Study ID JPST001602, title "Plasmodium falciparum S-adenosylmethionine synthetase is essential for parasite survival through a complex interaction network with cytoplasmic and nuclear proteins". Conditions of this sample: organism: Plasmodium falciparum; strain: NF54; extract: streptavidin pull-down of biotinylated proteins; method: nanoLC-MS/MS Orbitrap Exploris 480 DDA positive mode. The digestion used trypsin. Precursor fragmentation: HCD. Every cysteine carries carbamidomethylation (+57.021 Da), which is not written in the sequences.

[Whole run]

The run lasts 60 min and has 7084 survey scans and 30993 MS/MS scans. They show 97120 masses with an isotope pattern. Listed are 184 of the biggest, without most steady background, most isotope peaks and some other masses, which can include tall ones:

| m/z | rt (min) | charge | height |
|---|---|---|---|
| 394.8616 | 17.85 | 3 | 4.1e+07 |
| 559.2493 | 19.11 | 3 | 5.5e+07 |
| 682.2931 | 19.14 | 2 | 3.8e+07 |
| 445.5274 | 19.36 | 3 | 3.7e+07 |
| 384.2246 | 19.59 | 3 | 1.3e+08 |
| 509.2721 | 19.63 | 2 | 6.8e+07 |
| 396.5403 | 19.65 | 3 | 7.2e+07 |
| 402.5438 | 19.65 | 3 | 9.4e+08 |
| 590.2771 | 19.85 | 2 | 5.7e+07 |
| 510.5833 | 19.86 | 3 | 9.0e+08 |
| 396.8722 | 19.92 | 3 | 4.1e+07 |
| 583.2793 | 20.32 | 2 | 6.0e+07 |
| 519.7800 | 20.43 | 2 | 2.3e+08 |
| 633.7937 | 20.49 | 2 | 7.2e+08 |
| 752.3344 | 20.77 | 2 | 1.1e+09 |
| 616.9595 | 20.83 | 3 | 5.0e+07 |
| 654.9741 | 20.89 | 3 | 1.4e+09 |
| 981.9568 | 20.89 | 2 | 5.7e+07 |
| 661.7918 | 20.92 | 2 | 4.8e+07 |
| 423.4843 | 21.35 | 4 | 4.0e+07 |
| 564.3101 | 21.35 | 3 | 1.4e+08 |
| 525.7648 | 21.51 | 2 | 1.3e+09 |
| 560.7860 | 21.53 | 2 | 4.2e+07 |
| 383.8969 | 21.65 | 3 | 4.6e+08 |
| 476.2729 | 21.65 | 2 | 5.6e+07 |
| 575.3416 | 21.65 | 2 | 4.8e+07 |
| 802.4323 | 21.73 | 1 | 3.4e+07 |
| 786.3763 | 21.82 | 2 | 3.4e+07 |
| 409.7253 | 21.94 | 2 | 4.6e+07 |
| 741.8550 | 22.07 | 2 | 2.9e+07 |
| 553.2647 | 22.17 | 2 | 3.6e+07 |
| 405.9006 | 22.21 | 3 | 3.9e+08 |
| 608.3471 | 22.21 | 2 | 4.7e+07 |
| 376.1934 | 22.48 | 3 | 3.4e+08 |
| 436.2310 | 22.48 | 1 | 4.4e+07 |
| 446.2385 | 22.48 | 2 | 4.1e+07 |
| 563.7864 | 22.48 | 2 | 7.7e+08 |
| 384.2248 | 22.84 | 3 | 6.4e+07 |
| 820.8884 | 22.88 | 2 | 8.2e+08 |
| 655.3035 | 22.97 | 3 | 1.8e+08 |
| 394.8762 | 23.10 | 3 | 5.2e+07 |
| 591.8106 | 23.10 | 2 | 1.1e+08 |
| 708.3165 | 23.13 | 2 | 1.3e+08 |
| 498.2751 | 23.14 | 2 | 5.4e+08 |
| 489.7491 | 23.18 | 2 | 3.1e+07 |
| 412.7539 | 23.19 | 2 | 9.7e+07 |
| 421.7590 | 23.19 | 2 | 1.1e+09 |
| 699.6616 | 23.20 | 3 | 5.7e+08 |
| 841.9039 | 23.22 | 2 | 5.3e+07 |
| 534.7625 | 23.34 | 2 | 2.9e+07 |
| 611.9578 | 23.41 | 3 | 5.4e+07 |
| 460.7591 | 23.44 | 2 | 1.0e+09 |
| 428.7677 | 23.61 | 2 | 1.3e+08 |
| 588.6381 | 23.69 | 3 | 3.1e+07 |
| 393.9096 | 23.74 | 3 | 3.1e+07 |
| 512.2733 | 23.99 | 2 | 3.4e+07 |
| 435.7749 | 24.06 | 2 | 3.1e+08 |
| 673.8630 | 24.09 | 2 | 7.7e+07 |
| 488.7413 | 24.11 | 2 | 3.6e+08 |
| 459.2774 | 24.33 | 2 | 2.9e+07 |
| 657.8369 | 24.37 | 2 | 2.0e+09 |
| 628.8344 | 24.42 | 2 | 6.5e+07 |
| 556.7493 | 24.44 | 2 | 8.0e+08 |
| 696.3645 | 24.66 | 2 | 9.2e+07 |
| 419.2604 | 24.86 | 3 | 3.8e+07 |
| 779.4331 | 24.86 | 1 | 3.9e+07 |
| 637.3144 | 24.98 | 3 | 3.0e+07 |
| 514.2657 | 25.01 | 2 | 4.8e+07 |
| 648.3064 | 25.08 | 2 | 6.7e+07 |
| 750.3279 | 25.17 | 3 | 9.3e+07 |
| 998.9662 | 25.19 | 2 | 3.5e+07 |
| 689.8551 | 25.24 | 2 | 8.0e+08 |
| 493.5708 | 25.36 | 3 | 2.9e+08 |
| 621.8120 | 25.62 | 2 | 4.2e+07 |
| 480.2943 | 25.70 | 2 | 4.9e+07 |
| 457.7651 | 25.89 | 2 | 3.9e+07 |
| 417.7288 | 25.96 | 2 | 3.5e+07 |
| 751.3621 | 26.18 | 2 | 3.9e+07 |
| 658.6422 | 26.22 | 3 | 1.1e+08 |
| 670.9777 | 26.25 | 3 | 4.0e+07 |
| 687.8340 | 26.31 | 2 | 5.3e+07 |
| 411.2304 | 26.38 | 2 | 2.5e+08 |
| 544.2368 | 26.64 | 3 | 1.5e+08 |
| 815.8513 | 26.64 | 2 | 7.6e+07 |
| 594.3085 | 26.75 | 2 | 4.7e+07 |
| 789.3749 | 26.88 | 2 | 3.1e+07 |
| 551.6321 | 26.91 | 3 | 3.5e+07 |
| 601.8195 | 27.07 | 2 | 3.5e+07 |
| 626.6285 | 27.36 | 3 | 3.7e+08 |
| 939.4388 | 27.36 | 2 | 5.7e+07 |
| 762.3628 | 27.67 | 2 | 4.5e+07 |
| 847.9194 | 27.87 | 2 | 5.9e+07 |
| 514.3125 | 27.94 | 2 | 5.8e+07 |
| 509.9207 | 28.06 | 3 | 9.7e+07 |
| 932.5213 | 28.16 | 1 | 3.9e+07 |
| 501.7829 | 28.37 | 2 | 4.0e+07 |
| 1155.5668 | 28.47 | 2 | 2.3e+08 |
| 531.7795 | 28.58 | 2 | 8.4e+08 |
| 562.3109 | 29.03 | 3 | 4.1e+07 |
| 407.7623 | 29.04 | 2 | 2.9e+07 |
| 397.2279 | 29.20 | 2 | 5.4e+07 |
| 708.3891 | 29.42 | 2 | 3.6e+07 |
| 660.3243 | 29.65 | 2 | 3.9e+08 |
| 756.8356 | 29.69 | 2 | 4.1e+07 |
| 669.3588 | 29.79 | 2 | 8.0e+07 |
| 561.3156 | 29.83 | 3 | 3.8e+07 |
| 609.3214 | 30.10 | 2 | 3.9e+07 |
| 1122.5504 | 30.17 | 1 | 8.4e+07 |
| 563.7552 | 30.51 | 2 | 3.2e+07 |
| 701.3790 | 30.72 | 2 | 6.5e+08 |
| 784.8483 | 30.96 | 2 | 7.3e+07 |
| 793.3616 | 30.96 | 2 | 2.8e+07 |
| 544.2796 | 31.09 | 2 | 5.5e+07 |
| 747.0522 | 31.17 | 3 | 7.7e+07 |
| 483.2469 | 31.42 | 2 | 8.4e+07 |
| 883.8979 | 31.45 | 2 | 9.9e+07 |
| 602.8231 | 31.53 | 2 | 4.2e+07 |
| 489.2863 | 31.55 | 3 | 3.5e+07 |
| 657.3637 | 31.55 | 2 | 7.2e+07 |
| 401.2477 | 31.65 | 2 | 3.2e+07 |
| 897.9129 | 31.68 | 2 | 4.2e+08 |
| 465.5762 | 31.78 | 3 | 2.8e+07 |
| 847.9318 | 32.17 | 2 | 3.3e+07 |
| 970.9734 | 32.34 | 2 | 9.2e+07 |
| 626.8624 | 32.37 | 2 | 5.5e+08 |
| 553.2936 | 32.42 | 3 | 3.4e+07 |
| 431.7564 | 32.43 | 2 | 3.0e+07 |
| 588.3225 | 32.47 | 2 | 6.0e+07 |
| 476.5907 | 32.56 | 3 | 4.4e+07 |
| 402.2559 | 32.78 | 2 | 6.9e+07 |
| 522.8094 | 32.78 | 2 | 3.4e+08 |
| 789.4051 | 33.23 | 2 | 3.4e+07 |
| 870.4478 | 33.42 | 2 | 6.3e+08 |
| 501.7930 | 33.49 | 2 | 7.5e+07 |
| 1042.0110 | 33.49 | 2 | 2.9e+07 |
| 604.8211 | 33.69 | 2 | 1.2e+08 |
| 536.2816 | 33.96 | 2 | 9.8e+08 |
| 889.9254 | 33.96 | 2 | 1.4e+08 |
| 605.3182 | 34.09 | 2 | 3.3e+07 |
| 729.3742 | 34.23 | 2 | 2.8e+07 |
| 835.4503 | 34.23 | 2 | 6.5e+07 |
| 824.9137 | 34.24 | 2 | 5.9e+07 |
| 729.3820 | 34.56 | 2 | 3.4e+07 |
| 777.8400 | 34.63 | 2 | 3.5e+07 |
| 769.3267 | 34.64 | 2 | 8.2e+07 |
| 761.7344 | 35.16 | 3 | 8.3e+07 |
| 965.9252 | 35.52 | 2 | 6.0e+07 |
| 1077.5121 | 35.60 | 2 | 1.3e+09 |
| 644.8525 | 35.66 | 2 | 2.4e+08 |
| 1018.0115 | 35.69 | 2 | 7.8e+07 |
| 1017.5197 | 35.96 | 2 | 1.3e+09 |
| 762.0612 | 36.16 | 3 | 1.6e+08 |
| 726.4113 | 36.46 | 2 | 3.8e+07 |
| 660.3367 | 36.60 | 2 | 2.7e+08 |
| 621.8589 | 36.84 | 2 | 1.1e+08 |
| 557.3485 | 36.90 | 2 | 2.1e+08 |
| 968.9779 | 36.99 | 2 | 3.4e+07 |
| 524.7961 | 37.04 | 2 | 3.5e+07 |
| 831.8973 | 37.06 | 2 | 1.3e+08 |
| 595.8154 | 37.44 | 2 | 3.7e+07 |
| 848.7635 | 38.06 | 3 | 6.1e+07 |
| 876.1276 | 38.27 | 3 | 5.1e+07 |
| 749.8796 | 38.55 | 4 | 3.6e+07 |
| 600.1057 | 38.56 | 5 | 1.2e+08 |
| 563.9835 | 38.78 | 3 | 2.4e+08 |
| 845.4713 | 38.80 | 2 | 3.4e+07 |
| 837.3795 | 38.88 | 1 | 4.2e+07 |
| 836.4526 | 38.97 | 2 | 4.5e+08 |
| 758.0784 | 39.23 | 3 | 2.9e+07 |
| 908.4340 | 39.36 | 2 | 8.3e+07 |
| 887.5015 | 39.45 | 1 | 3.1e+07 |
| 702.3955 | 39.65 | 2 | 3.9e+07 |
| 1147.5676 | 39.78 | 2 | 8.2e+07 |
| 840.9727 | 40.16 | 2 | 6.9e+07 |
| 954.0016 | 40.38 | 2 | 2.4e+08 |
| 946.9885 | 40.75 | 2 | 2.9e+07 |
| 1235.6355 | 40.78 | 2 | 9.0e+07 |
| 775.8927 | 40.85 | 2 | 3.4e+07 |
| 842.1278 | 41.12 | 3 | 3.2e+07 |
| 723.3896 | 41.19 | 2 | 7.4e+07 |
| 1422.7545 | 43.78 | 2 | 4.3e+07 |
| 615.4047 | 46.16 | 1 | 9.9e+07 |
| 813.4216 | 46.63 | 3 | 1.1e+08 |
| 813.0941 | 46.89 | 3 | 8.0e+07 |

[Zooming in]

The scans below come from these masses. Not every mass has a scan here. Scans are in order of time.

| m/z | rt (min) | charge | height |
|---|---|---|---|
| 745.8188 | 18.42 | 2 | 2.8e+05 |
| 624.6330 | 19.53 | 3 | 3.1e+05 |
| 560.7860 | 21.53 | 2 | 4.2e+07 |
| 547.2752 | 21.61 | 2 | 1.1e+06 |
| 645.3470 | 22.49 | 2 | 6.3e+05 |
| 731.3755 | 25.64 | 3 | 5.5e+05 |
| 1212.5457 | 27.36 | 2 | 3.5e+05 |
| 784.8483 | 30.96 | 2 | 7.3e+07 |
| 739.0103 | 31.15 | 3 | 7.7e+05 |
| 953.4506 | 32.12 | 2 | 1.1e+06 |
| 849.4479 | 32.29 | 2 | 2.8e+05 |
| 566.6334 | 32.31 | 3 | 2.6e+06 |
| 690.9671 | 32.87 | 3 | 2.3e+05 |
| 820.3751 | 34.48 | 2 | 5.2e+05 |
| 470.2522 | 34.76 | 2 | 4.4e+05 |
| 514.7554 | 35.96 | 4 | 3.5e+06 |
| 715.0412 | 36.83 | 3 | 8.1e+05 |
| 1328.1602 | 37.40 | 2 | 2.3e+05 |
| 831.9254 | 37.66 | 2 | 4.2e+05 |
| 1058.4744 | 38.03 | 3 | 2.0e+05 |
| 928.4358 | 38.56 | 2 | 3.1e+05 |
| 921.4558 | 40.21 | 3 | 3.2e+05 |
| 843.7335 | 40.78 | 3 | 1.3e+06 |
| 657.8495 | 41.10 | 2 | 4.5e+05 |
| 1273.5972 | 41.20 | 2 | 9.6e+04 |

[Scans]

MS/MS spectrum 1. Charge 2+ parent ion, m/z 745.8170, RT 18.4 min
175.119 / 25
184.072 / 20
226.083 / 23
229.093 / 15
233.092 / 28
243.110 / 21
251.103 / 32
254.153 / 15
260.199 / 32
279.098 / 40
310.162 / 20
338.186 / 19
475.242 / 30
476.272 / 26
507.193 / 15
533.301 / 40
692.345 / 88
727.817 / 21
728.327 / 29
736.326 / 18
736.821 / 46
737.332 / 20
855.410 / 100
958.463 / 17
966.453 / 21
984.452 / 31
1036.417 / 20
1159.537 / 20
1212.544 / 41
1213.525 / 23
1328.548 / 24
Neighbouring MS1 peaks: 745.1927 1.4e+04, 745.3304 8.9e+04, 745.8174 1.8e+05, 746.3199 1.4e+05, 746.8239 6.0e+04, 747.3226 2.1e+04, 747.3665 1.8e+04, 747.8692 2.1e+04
Peak annotations: y2 +IK at 260.199, y4 +SE at 476.272, y6 +SE at 692.345, y7 +Y at 855.410, y8 +E at 984.452, y10 +NN at 1212.544, b2 +YD at 279.098, y8-18 at 966.453, a2 at 251.103, p-18^2 at 736.821, int(NN) at 229.093
Suggested sequence: YDNNEYSESEIK (0.99)

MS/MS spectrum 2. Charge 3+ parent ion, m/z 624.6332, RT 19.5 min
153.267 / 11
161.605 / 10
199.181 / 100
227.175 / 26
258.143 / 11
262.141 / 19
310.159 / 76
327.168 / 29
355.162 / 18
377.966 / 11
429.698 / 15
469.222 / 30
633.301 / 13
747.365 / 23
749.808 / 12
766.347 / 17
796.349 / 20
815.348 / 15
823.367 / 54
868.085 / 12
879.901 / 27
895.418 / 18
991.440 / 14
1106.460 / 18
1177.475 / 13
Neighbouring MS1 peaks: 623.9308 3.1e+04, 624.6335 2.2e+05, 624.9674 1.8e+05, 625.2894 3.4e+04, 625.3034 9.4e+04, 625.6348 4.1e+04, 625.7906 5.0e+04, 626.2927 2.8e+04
Peak annotations: y2 +DK at 262.141, y6 at 747.365, y8 +DE at 991.440, y9 +D at 1106.460, y10 +A at 1177.475, y11^2 +K[+226.0776] at 766.347, y12^2 +N at 823.367, y13^2 +I at 879.901, b2 +II at 227.175, y7-18^2 at 429.698, a2 at 199.181, int(EK) at 258.143, int(NK[+226.0776]) at 469.222
Suggested sequence: IINK[+226.0776]ADDENNEKDK (0.90)

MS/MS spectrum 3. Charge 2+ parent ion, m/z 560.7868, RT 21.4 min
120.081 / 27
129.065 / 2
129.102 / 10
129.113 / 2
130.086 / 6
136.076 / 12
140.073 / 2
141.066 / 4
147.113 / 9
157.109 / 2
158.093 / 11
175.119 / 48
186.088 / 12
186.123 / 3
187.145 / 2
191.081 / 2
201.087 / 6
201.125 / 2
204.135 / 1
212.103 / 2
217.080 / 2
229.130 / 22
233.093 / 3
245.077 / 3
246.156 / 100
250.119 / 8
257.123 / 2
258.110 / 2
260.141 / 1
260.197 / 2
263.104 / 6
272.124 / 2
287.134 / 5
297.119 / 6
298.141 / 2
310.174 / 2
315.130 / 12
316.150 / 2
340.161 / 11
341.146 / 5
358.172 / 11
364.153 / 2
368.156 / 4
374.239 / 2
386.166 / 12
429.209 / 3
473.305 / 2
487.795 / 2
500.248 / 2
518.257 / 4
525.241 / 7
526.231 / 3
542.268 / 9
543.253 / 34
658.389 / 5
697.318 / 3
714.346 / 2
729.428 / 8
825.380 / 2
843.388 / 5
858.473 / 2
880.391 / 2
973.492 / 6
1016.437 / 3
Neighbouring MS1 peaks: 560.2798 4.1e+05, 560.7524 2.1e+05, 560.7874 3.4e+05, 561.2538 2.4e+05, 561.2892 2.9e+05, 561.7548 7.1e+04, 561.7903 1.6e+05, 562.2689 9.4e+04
Peak annotations: y1 +K at 147.113, y2 +L at 260.197, y3 +N at 374.239, y4 +V at 473.305, y6 +GQ at 658.389, y7 +A at 729.428, y8 +E at 858.473, y9 +D at 973.492, b2 +FD at 263.104, y1-18 at 129.102, y1-17 at 130.086, a3 at 364.153, immonium F at 120.081
Suggested sequence: FDEAGQVNLK (0.99)

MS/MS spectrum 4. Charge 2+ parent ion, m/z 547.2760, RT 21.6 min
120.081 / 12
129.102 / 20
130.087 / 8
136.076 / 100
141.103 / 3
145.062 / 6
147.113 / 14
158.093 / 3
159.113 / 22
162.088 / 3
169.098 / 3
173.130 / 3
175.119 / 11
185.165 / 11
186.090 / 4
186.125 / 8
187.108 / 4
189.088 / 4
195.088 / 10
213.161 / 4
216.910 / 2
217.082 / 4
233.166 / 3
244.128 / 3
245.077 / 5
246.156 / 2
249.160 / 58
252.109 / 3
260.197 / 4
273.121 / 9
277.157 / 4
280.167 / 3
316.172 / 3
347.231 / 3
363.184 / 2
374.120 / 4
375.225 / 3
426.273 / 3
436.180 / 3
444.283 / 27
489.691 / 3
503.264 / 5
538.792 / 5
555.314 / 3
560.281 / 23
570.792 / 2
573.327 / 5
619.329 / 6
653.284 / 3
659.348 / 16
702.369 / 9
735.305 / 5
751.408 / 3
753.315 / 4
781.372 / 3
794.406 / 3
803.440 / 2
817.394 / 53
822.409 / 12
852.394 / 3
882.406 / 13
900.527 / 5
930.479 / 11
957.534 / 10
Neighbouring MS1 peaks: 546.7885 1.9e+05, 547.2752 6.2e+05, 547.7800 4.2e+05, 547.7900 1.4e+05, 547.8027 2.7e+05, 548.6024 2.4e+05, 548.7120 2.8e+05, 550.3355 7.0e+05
Peak annotations: y1 +K at 147.113, y2 +L at 260.197, y3 +S at 347.231, y4 +P at 444.283, y5 +E at 573.327, y6 +E at 702.369, y7 +D at 817.394, y8 +I at 930.479, b2 +YI at 277.157, y1-18 at 129.102, y1-17 at 130.087, y4-18 at 426.273, y5-18 at 555.314, a2 at 249.160, int(DE-28) at 217.082, int(DE) at 245.077, int(DEE) at 374.120, immonium Y at 136.076
Suggested sequence: YIDEEPSLK (0.99)

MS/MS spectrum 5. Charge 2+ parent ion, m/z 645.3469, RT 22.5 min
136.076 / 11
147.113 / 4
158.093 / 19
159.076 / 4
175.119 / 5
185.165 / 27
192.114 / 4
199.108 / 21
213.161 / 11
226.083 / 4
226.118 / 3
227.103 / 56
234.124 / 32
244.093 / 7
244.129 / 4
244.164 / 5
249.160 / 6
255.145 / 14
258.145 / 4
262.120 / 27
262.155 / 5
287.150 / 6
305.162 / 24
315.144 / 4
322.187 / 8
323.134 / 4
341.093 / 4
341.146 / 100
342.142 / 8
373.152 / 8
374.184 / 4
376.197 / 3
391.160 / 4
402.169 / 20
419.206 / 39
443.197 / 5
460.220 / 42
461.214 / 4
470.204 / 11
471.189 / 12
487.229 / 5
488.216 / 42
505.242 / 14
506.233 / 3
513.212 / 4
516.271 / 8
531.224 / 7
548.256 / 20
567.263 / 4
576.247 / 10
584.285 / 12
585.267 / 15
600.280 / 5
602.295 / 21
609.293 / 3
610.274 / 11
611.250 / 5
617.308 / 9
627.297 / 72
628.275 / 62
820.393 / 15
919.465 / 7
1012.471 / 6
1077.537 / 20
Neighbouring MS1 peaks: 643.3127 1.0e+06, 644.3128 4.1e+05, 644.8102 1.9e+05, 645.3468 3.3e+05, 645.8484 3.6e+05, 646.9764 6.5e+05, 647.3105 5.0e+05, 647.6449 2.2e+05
Peak annotations: y1 +K at 147.113, y2 +P at 244.164, y7 at 820.393, y8 +V at 919.465, y10 +SA at 1077.537, b2 +IV at 213.161, y5-17 at 602.295, a2 at 185.165
Suggested sequence: IVSAVSNFNNPK (0.30)

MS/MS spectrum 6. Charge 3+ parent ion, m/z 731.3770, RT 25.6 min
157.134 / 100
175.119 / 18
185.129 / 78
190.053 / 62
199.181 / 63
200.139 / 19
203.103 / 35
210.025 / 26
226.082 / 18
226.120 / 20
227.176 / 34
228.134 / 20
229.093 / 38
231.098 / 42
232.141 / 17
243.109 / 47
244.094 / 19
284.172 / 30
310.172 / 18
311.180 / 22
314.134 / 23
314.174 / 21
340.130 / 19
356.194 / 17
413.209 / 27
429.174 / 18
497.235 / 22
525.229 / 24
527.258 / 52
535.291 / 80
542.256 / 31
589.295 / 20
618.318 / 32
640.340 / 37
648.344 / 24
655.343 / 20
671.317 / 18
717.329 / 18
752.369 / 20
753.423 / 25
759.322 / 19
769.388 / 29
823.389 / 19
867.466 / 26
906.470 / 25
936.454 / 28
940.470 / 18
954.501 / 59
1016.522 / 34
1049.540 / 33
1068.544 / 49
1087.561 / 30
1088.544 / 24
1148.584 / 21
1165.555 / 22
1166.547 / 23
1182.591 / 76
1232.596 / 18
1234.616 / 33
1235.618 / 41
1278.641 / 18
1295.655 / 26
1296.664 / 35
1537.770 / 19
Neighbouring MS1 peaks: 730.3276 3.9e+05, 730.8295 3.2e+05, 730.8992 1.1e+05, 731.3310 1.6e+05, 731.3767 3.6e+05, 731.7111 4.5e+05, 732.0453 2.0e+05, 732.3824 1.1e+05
Peak annotations: y2 +HK at 284.172, y3 +E at 413.209, y4 +N at 527.258, y5 +L at 640.340, y6 +L at 753.423, y7 +N at 867.466, y8 +S at 954.501, y9 +N at 1068.544, y10 +N at 1182.591, y11 +L at 1295.655, y11^2 at 648.344, y13 +NQ at 1537.770, b2 +IA at 185.129, b3 +E at 314.174, b5 +NN at 542.256, b6 +I at 655.343, b7 +N at 769.388, y10-17 at 1165.555, y11-17 at 1278.641, b5-17 at 525.229, b7-17 at 752.369, a2 at 157.134, int(LL-28) at 199.181, int(NI-28) at 200.139, int(EN-18) at 226.082, int(LL) at 227.176, int(NI) at 228.134, int(NN) at 229.093, int(NQ) at 243.109, int(EN) at 244.094, int(INQ) at 356.194, int(AENN) at 429.174, y11 iso1 at 1296.664
Suggested sequence: IAENNINQLNNSNLLNEHK (0.99)

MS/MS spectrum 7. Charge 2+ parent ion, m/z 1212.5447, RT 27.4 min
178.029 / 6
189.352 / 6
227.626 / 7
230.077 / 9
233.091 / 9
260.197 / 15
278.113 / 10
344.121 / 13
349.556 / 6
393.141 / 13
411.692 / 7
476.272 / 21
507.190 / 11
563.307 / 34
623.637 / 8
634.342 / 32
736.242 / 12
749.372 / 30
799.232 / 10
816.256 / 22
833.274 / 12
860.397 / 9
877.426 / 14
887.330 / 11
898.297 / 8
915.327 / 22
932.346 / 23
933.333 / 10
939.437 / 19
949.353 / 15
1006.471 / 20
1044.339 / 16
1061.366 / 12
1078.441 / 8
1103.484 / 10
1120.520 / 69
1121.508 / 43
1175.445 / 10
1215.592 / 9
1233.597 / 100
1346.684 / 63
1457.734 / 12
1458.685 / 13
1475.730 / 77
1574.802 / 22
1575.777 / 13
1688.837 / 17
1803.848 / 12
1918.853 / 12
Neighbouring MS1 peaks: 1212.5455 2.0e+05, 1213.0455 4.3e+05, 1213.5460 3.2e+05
Peak annotations: y2 +LK at 260.197, y4 +SE at 476.272, y5 +S at 563.307, y6 +A at 634.342, y7 +D at 749.372, y8 +Q at 877.426, y9 +E at 1006.471, y10 +N at 1120.520, y11 +L at 1233.597, y12 +I at 1346.684, y13 +E at 1475.730, y14 +V at 1574.802, y15 +N at 1688.837, y16 +D at 1803.848, b2 +YN at 278.113, b3 +D at 393.141, b4 +N at 507.190, b6 +ND at 736.242, b8 +NV at 949.353, y8-17 at 860.397, y10-17 at 1103.484, y11-18 at 1215.592, y13-18 at 1457.734, y13-17 at 1458.685, b7-17 at 833.274, b8-17 at 932.346, b9-17 at 1061.366, int(ND) at 230.077, int(NDN) at 344.121
Suggested sequence: YNDNNDNVEILNEQDASSELK (0.99)

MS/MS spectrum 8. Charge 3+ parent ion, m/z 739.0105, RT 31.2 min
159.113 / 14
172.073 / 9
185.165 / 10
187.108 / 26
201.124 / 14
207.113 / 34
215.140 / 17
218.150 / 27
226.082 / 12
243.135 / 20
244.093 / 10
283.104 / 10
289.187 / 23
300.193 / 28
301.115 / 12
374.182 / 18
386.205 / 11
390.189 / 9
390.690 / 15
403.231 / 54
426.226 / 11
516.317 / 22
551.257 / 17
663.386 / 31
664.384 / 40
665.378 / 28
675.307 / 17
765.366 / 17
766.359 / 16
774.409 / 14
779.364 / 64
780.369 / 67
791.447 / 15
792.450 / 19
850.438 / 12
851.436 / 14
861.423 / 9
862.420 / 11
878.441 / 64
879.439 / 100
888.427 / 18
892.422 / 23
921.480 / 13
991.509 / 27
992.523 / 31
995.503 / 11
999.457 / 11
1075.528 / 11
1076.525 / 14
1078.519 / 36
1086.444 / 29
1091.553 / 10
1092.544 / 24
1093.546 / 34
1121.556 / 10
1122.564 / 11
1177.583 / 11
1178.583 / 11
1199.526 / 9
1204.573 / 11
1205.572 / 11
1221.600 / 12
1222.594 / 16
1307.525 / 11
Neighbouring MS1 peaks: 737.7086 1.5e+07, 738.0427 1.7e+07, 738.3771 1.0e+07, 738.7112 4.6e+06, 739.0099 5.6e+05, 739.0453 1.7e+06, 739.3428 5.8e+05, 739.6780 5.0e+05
Peak annotations: y3 +HAF at 374.182, y6 +SDV at 675.307, y8 +NV at 888.427, b9 at 1086.444, b10 +I at 1199.526, y9-17 at 999.457, a2 at 207.113
Suggested sequence: SFDNEHLNEIQNVSDVHAF (0.80)

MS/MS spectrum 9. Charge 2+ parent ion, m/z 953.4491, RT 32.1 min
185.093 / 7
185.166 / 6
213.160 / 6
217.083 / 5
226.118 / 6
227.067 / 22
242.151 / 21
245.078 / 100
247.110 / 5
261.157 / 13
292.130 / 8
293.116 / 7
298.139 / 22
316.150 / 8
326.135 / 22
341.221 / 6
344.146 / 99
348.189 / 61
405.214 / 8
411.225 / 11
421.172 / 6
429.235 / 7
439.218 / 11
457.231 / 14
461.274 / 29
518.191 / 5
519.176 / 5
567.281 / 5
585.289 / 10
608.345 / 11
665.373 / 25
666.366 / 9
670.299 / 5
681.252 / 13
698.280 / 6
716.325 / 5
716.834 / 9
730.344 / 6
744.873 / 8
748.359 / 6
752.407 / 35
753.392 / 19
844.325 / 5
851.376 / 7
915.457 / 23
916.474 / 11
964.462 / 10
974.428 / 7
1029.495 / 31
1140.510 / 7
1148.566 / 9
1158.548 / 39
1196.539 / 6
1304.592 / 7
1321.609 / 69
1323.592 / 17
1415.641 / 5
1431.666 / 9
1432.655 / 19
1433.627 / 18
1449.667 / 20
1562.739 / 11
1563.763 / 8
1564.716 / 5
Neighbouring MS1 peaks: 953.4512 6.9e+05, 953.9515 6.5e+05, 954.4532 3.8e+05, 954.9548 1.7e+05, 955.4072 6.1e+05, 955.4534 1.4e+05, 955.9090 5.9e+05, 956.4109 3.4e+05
Peak annotations: y2 +NK at 261.157, y3 +S at 348.189, y4 +I at 461.274, y5 +F at 608.345, y8 +YSG at 915.457, y9 +N at 1029.495, y10 +E at 1158.548, y11 +Y at 1321.609, y12 +Q at 1449.667, b2 +ED at 245.078, b3 +V at 344.146, b4 +L at 457.231, b5 +Q at 585.289, b6 +Y at 748.359, y11-17 at 1304.592, y12-18 at 1431.666, y12-17 at 1432.655, b2-18 at 227.067, b3-18 at 326.135, b4-18 at 439.218, b5-18 at 567.281, b6-18 at 730.344, a2 at 217.083, a3 at 316.150, a4 at 429.235, int(VL-28) at 185.166, int(VL) at 213.160, int(LQ) at 242.151, int(QY) at 292.130, int(YE) at 293.116, int(VLQ) at 341.221, int(LQY) at 405.214, int(QYE) at 421.172
Suggested sequence: EDVLQYENYSGFISNK (0.99)

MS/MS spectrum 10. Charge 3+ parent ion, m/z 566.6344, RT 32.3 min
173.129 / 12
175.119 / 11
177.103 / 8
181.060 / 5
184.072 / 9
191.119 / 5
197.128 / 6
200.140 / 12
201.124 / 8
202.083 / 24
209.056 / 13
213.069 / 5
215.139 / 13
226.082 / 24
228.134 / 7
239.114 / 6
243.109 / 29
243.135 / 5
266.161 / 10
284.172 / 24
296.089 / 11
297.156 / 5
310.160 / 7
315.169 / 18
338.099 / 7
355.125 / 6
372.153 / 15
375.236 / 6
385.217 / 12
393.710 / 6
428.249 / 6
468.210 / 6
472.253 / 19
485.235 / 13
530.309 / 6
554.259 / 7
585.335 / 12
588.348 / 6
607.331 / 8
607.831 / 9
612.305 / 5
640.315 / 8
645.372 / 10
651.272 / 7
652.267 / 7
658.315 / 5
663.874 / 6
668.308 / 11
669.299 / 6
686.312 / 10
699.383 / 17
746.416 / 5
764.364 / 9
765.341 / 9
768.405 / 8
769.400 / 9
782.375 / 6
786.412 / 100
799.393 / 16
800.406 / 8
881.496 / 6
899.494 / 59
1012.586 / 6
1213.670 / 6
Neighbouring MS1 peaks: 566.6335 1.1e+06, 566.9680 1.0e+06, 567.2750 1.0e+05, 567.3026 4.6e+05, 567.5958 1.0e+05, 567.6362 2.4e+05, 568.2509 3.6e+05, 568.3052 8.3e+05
Peak annotations: y2 +HK at 284.172, y3 +T at 385.217, y4 +S at 472.253, y5 +L at 585.335, y6 +N at 699.383, y7 +S at 786.412, y7^2 at 393.710, y8 +I at 899.494, y9 +I at 1012.586, y11 +SN at 1213.670, y11^2 at 607.331, y12^2 +L at 663.874, b2 +NQ at 243.109, b3 +E at 372.153, b4 +L at 485.235, b6 +SN at 686.312, b7 +I at 799.393, y2-18 at 266.161, y7-18 at 768.405, y8-18 at 881.496, b2-17 at 226.082, b3-17 at 355.125, b4-17 at 468.210, b5-18 at 554.259, b6-18 at 668.308, b7-17 at 782.375, a6 at 658.315, int(LS-28) at 173.129, int(SN-18) at 184.072, int(NI-28) at 200.140, int(LS) at 201.124, int(SN) at 202.083, int(EL-28) at 215.139, int(NI) at 228.134, int(TH) at 239.114, int(EL) at 243.135, int(LSN-18) at 297.156, int(LSN) at 315.169, int(LSNI) at 428.249, y11^2 iso1 at 607.831
Suggested sequence: NQELSNIISNLSTHK (0.99)

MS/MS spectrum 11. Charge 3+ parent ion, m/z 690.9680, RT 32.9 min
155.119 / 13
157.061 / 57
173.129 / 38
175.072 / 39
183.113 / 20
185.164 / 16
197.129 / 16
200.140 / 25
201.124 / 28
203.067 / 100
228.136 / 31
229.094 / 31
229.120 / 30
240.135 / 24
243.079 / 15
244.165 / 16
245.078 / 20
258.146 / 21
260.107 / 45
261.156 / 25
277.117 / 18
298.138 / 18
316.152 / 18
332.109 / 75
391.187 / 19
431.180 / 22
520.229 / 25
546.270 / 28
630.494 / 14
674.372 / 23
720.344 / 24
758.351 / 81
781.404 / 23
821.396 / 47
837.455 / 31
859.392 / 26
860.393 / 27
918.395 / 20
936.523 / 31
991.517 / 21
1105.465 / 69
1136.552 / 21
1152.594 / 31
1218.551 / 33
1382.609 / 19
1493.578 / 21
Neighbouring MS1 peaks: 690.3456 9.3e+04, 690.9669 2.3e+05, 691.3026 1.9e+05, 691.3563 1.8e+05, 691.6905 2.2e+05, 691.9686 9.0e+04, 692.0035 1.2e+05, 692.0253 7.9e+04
Peak annotations: y4 at 546.270, y6 +PD at 758.351, y7 +T at 859.392, y9 +DM at 1105.465, y10 +I at 1218.551, b2 +SD at 203.067, b3 +E at 332.109, b4 +V at 431.180, a2 at 175.072, y7 iso1 at 860.393
Suggested sequence: SDEVMQYIDMTPDHFDK (0.99)

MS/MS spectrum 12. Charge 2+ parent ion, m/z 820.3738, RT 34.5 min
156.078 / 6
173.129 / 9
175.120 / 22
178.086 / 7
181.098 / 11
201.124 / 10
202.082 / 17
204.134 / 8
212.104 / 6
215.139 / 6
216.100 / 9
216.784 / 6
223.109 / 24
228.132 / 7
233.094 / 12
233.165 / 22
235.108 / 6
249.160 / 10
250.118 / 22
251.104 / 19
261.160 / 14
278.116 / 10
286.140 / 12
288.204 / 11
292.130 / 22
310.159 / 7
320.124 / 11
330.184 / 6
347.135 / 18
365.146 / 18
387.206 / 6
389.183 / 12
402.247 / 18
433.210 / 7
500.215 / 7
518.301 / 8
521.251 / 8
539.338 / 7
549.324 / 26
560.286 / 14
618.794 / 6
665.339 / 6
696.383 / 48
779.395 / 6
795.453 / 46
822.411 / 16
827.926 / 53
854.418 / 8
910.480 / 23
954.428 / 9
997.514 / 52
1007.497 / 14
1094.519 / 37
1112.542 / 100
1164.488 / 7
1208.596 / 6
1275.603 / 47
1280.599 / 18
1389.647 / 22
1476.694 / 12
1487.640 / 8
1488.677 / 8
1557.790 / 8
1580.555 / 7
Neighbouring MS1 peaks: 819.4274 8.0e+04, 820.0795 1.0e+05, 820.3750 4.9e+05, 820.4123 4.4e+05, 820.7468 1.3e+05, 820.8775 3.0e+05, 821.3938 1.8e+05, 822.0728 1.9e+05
Peak annotations: y1 +R at 175.120, y2 +I at 288.204, y3 +N at 402.247, y5 +FF at 696.383, y6 +V at 795.453, y7 +D at 910.480, y8 +S at 997.514, y9 +D at 1112.542, y10 +Y at 1275.603, y11 +N at 1389.647, b2 +YS at 251.104, b3 +N at 365.146, y9-18 at 1094.519, b2-18 at 233.094, b3-18 at 347.135, a2 at 223.109, int(SN) at 202.082, int(NI) at 228.132, int(NY-28) at 250.118, int(NY) at 278.116
Suggested sequence: YSNYDSDVFFNIR (0.99)

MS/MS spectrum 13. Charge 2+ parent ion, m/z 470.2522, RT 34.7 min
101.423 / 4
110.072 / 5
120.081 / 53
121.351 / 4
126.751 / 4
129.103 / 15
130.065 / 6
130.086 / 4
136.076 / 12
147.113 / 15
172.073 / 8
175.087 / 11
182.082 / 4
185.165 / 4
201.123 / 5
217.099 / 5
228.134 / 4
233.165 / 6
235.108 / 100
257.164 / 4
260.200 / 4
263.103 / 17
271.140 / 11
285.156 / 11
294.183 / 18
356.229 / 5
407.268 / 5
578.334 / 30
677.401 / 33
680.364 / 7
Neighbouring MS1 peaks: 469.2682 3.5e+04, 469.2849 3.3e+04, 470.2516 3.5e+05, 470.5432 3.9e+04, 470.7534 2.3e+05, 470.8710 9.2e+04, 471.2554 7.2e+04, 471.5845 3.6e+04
Peak annotations: y1 +K at 147.113, y2 +F at 294.183, y3 +L at 407.268, y5 +GN at 578.334, y6 +V at 677.401, b2 +DF at 263.103, y1-18 at 129.103, y1-17 at 130.086, a2 at 235.108, int(GN) at 172.073, int(NL) at 228.134, int(VGN) at 271.140, int(GNL) at 285.156, immonium F at 120.081
Suggested sequence: DFVGNLFK (0.99)

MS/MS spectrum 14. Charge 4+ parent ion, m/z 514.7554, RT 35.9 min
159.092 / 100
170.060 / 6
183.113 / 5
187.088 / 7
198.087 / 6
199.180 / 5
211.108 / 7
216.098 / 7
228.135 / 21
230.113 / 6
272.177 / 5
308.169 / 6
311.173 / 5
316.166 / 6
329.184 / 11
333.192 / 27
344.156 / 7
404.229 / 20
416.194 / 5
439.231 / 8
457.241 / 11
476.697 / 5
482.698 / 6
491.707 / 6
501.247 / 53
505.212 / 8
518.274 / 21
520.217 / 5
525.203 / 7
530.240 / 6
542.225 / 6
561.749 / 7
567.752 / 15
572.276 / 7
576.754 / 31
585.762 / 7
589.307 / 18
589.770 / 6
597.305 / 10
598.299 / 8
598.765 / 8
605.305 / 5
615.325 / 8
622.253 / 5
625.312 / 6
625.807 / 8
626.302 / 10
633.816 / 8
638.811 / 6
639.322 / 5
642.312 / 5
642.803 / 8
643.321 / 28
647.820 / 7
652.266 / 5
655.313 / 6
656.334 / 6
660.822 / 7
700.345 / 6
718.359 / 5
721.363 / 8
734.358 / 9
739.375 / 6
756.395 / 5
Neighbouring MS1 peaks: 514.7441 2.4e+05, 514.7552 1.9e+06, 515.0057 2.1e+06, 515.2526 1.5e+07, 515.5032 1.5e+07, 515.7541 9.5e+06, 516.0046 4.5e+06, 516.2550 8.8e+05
Peak annotations: -
Suggested sequence: no confident match

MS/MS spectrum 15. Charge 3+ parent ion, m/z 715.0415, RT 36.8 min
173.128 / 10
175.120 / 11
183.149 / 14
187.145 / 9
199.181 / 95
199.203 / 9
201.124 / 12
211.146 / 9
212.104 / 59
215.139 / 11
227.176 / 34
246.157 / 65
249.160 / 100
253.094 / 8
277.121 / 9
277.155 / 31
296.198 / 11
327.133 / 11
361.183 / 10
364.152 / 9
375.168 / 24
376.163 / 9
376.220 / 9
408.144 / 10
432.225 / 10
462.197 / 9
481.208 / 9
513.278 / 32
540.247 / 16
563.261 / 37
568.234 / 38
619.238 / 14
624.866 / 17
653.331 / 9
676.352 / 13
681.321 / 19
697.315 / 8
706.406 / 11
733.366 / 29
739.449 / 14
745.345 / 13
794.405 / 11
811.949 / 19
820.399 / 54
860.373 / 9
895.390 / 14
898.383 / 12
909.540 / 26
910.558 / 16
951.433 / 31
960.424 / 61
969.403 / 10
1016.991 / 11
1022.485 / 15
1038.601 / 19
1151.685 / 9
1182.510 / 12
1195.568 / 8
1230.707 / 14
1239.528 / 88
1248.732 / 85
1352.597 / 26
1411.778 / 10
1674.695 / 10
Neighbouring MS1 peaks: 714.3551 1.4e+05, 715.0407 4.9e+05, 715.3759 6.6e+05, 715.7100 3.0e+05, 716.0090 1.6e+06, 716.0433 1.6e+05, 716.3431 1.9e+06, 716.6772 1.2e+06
Peak annotations: y3 +TQK at 376.220, y4 +H at 513.278, y6 +LI at 739.449, y8 +GL at 909.540, y9 +E at 1038.601, y10 +L at 1151.685, y11 +P at 1248.732, y11^2 at 624.866, y12 +Y at 1411.778, y12^2 at 706.406, y14^2 +PN at 811.949, b2 +IY at 277.155, b7 at 895.390, y11-18 at 1230.707, a2 at 249.160, int(DPN) at 327.133, int(PNY) at 375.168
Suggested sequence: IYEDPNYPLEGLLIHTQK (0.99)
Likely interfering peptide: LLSIDDHIGCAMSGLMADAR, 3+, precursor 716.01. Ions: y1 at 175.120, b2 at 227.176, y2 at 246.157, y3 at 361.183, y5 at 563.261, y7 at 733.366, b7 at 794.405, y8 at 820.399, y9 at 951.433, y11 at 1182.510, y12 at 1239.528

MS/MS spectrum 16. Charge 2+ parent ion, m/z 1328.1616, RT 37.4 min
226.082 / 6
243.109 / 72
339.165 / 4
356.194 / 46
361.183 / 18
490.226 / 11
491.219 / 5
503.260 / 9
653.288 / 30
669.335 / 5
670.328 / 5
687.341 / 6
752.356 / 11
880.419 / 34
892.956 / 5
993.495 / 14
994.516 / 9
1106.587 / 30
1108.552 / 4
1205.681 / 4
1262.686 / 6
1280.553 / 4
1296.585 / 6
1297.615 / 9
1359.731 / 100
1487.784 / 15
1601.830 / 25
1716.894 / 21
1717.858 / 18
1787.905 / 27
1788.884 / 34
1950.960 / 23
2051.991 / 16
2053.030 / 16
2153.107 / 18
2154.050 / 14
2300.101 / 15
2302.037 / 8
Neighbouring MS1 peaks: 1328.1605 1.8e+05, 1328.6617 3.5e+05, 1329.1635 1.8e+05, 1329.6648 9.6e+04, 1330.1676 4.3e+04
Peak annotations: y3 +GER at 361.183, y4 +E at 490.226, y5 +Y at 653.288, y6 +V at 752.356, y7 +Q at 880.419, y8 +I at 993.495, y9 +L at 1106.587, y11 +GV at 1262.686, y12 +P at 1359.731, y13 +Q at 1487.784, y14 +N at 1601.830, y16 +AD at 1787.905, y17 +Y at 1950.960, y18 +T at 2051.991, y20 +FT at 2300.101, b2 +NQ at 243.109, b3 +I at 356.194, b4 +F at 503.260, b11 at 1296.585, b2-17 at 226.082, b3-17 at 339.165, b6-18 at 687.341
Suggested sequence: NQIFTTYADNQPGVLIQVYEGER (0.99)

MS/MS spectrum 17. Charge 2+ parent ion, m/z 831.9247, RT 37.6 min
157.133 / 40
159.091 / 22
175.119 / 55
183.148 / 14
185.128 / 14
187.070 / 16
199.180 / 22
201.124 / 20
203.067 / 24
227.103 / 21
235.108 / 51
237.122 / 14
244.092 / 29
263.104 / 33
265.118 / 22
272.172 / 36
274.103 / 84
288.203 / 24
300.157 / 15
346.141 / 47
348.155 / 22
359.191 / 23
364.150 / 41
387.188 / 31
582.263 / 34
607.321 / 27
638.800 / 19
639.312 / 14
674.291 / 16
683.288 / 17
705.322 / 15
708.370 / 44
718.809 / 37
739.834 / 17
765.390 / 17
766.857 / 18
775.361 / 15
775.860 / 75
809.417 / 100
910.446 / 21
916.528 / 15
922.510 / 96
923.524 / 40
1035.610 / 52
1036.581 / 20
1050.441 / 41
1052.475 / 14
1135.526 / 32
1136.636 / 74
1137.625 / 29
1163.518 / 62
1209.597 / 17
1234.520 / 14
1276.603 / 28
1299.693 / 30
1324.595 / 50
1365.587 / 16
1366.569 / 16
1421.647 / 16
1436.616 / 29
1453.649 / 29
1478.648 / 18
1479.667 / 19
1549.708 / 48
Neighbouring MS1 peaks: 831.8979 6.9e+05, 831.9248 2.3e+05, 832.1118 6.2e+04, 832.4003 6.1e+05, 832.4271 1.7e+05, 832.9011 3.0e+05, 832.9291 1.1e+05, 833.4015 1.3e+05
Peak annotations: y1 +R at 175.119, y2 +P at 272.172, y5 +AYT at 607.321, y6 +T at 708.370, y7 +T at 809.417, y8 +L at 922.510, y10 +TL at 1136.636, y11 +Y at 1299.693, b2 +DF at 263.104, b3 +T at 364.150, b3-18 at 346.141, a2 at 235.108
Suggested sequence: DFTYTLLTTAYTPR (0.99)

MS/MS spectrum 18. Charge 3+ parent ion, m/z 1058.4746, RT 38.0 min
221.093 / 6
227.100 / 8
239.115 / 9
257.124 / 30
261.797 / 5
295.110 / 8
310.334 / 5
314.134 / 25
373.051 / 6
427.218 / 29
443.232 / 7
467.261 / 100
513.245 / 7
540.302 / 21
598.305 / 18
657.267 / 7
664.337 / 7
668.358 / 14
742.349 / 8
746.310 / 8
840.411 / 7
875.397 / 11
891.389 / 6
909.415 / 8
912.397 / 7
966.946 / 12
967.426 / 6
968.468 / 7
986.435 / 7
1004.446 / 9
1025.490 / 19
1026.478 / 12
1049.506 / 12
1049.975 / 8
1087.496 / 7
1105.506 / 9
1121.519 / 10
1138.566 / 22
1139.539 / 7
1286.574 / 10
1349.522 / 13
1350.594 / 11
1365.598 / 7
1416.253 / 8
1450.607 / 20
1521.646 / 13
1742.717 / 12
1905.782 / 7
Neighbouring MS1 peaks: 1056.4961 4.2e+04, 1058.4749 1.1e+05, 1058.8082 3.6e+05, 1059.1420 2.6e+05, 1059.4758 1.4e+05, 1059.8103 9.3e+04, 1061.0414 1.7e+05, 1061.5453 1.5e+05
Peak annotations: y2 +TH at 257.124, y4 +PL at 467.261, y5 +M at 598.305, y7 +NY at 875.397, y8 +E at 1004.446, y9 +T at 1105.506, y12 +TDE at 1450.607, y13 +A at 1521.646, b3 +SPE at 314.134, b4 +L at 427.218, b5 +I at 540.302, b7 +GA at 668.358, b9 +GD at 840.411, b10 +Q at 968.468, b11 +G at 1025.490, b12 +I at 1138.566, y2-18 at 239.115, y8-18 at 986.435, y9-18 at 1087.496, y25-17^2 at 1365.598, int(GY) at 221.093, int(PE) at 227.100, int(M[+15.9949]F) at 295.110, int(MPLT) at 443.232
Suggested sequence: SPELIGAGDQGIM[+15.9949]FGYATDETENYMPLTH (0.99)

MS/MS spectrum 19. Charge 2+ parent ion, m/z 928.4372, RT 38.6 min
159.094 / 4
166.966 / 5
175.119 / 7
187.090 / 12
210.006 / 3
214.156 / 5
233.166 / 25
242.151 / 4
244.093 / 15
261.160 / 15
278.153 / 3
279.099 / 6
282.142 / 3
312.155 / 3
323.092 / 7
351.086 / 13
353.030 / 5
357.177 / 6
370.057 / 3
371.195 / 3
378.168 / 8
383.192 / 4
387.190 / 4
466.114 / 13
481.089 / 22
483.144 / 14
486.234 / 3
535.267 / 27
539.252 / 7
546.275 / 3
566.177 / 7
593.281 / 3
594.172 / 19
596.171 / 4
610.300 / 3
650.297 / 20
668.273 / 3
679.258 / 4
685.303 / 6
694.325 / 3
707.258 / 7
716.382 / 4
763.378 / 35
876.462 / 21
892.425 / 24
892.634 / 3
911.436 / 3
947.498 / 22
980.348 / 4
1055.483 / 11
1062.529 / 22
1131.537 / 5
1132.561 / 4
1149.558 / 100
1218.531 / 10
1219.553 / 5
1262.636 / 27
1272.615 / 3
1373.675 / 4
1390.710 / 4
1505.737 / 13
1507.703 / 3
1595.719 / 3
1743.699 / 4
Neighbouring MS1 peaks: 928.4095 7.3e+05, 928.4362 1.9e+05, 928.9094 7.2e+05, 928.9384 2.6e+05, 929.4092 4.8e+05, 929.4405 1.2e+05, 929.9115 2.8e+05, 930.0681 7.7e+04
Peak annotations: y2 +MK at 278.153, y4 +WE at 593.281, y5 +T at 694.325, y7 +PT at 892.425, y8 +Y at 1055.483, y9 +Y at 1218.531, y12 +YDV at 1595.719, b2 +FI at 261.160, b4 +YD at 539.252, y10-18^2 at 650.297, a2 at 233.166, immonium W at 159.094
Suggested sequence: FIYDVYYPTTWEMK (0.99)

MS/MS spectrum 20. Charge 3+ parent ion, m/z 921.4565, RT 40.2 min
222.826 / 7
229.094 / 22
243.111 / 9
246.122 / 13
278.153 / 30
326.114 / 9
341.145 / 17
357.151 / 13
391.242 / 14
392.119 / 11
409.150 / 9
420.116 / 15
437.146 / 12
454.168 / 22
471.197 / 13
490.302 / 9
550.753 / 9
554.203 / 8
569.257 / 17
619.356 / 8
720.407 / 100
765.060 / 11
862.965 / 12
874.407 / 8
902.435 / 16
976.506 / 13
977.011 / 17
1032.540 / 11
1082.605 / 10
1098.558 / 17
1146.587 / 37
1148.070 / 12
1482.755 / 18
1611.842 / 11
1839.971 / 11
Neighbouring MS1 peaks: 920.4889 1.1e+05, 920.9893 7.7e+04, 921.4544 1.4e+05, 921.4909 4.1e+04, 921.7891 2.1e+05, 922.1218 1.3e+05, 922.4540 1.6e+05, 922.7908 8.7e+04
Peak annotations: y2 +MK at 278.153, y3 +I at 391.242, y4 +V at 490.302, y5 +E at 619.356, y9 at 1082.605, y13 at 1482.755, y17^2 at 976.506, y20^2 +PDQ at 1146.587, b3 +GAN at 243.111, b4 +N at 357.151, b5 +N at 471.197, b5-17 at 454.168, int(PDQ) at 341.145, int(PDQID) at 569.257, y17^2 iso1 at 977.011
Suggested sequence: GANNNPDQIDIQGDVEHNIVEVIMK (0.90)

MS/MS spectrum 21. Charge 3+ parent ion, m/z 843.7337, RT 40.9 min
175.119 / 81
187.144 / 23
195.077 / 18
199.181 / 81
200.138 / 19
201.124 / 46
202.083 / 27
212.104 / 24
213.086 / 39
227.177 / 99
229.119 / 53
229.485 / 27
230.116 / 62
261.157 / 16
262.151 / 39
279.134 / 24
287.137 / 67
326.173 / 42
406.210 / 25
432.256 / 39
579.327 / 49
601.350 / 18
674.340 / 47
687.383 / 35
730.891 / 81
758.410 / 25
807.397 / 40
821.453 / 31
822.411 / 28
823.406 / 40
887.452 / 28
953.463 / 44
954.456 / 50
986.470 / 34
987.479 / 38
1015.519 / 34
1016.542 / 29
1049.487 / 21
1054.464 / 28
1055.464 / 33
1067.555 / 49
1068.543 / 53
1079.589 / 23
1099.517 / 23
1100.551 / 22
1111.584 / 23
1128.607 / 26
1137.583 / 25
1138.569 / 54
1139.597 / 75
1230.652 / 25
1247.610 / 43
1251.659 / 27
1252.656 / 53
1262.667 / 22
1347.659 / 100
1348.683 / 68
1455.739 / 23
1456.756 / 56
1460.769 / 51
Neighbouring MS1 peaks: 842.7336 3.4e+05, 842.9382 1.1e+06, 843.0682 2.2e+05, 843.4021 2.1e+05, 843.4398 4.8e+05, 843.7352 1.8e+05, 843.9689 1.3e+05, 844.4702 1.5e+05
Peak annotations: -
Suggested sequence: unidentified

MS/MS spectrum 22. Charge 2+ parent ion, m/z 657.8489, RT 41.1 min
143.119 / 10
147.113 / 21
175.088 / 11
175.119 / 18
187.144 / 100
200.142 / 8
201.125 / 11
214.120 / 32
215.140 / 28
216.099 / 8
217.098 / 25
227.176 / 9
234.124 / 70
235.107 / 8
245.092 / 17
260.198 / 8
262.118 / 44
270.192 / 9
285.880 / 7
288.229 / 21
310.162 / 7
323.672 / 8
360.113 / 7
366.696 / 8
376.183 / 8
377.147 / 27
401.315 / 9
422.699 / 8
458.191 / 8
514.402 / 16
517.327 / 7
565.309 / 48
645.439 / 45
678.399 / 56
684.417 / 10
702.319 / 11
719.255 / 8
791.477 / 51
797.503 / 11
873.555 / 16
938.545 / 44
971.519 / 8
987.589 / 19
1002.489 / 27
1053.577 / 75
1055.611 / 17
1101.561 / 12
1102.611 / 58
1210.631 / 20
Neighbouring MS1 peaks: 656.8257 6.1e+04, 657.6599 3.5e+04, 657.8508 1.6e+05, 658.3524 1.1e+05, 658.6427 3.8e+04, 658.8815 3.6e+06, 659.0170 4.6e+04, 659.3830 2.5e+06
Peak annotations: y1 +R at 175.119, y4 +YNL at 565.309, y5 +I at 678.399, y6 +L at 791.477, y7 +F at 938.545, y8 +D at 1053.577, b2 +NF at 262.118, b3 +D at 377.147, y2-18 at 270.192, b2-17 at 245.092, a2 at 234.124, int(LI) at 227.176
Suggested sequence: NFDFLIYNLR (0.99)

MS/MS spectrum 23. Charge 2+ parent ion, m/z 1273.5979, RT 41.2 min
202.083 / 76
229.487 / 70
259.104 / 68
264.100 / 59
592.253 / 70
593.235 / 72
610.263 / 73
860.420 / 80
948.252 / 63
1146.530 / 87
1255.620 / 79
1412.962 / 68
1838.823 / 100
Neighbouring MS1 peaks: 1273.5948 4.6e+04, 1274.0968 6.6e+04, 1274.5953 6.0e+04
Peak annotations: y2 +MN at 264.100, y7 at 860.420, y10 +SAQ at 1146.530, b2 +NS at 202.083, b3 +G at 259.104, b6 +FGF at 610.263, b6-18 at 592.253, b6-17 at 593.235
Suggested sequence: NSGFGFVSYDNVISAQHAIQFMN (0.90)

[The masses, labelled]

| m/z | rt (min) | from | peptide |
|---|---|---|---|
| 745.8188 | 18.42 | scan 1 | YDNNEYSESEIK |
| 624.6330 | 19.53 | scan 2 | IINK[+226.0776]ADDENNEKDK |
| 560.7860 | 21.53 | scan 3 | FDEAGQVNLK |
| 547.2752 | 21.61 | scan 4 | YIDEEPSLK |
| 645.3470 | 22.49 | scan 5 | IVSAVSNFNNPK (only a guess) |
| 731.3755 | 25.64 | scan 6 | IAENNINQLNNSNLLNEHK |
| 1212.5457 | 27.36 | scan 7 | YNDNNDNVEILNEQDASSELK |
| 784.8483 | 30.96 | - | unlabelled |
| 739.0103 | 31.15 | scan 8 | SFDNEHLNEIQNVSDVHAF (uncertain) |
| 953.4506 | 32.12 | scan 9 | EDVLQYENYSGFISNK |
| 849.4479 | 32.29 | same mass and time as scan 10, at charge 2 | NQELSNIISNLSTHK |
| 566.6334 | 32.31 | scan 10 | NQELSNIISNLSTHK |
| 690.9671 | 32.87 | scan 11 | SDEVMQYIDMTPDHFDK |
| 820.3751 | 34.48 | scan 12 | YSNYDSDVFFNIR |
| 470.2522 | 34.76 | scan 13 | DFVGNLFK |
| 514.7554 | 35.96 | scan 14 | unlabelled |
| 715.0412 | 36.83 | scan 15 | IYEDPNYPLEGLLIHTQK |
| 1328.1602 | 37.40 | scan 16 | NQIFTTYADNQPGVLIQVYEGER |
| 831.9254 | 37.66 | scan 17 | DFTYTLLTTAYTPR |
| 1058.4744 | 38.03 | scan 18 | SPELIGAGDQGIM[+15.9949]FGYATDETENYMPLTH |
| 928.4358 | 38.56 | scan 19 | FIYDVYYPTTWEMK |
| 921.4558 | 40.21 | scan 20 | GANNNPDQIDIQGDVEHNIVEVIMK |
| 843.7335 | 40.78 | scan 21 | unlabelled |
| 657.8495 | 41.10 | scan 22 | NFDFLIYNLR |
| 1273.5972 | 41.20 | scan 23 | NSGFGFVSYDNVISAQHAIQFMN |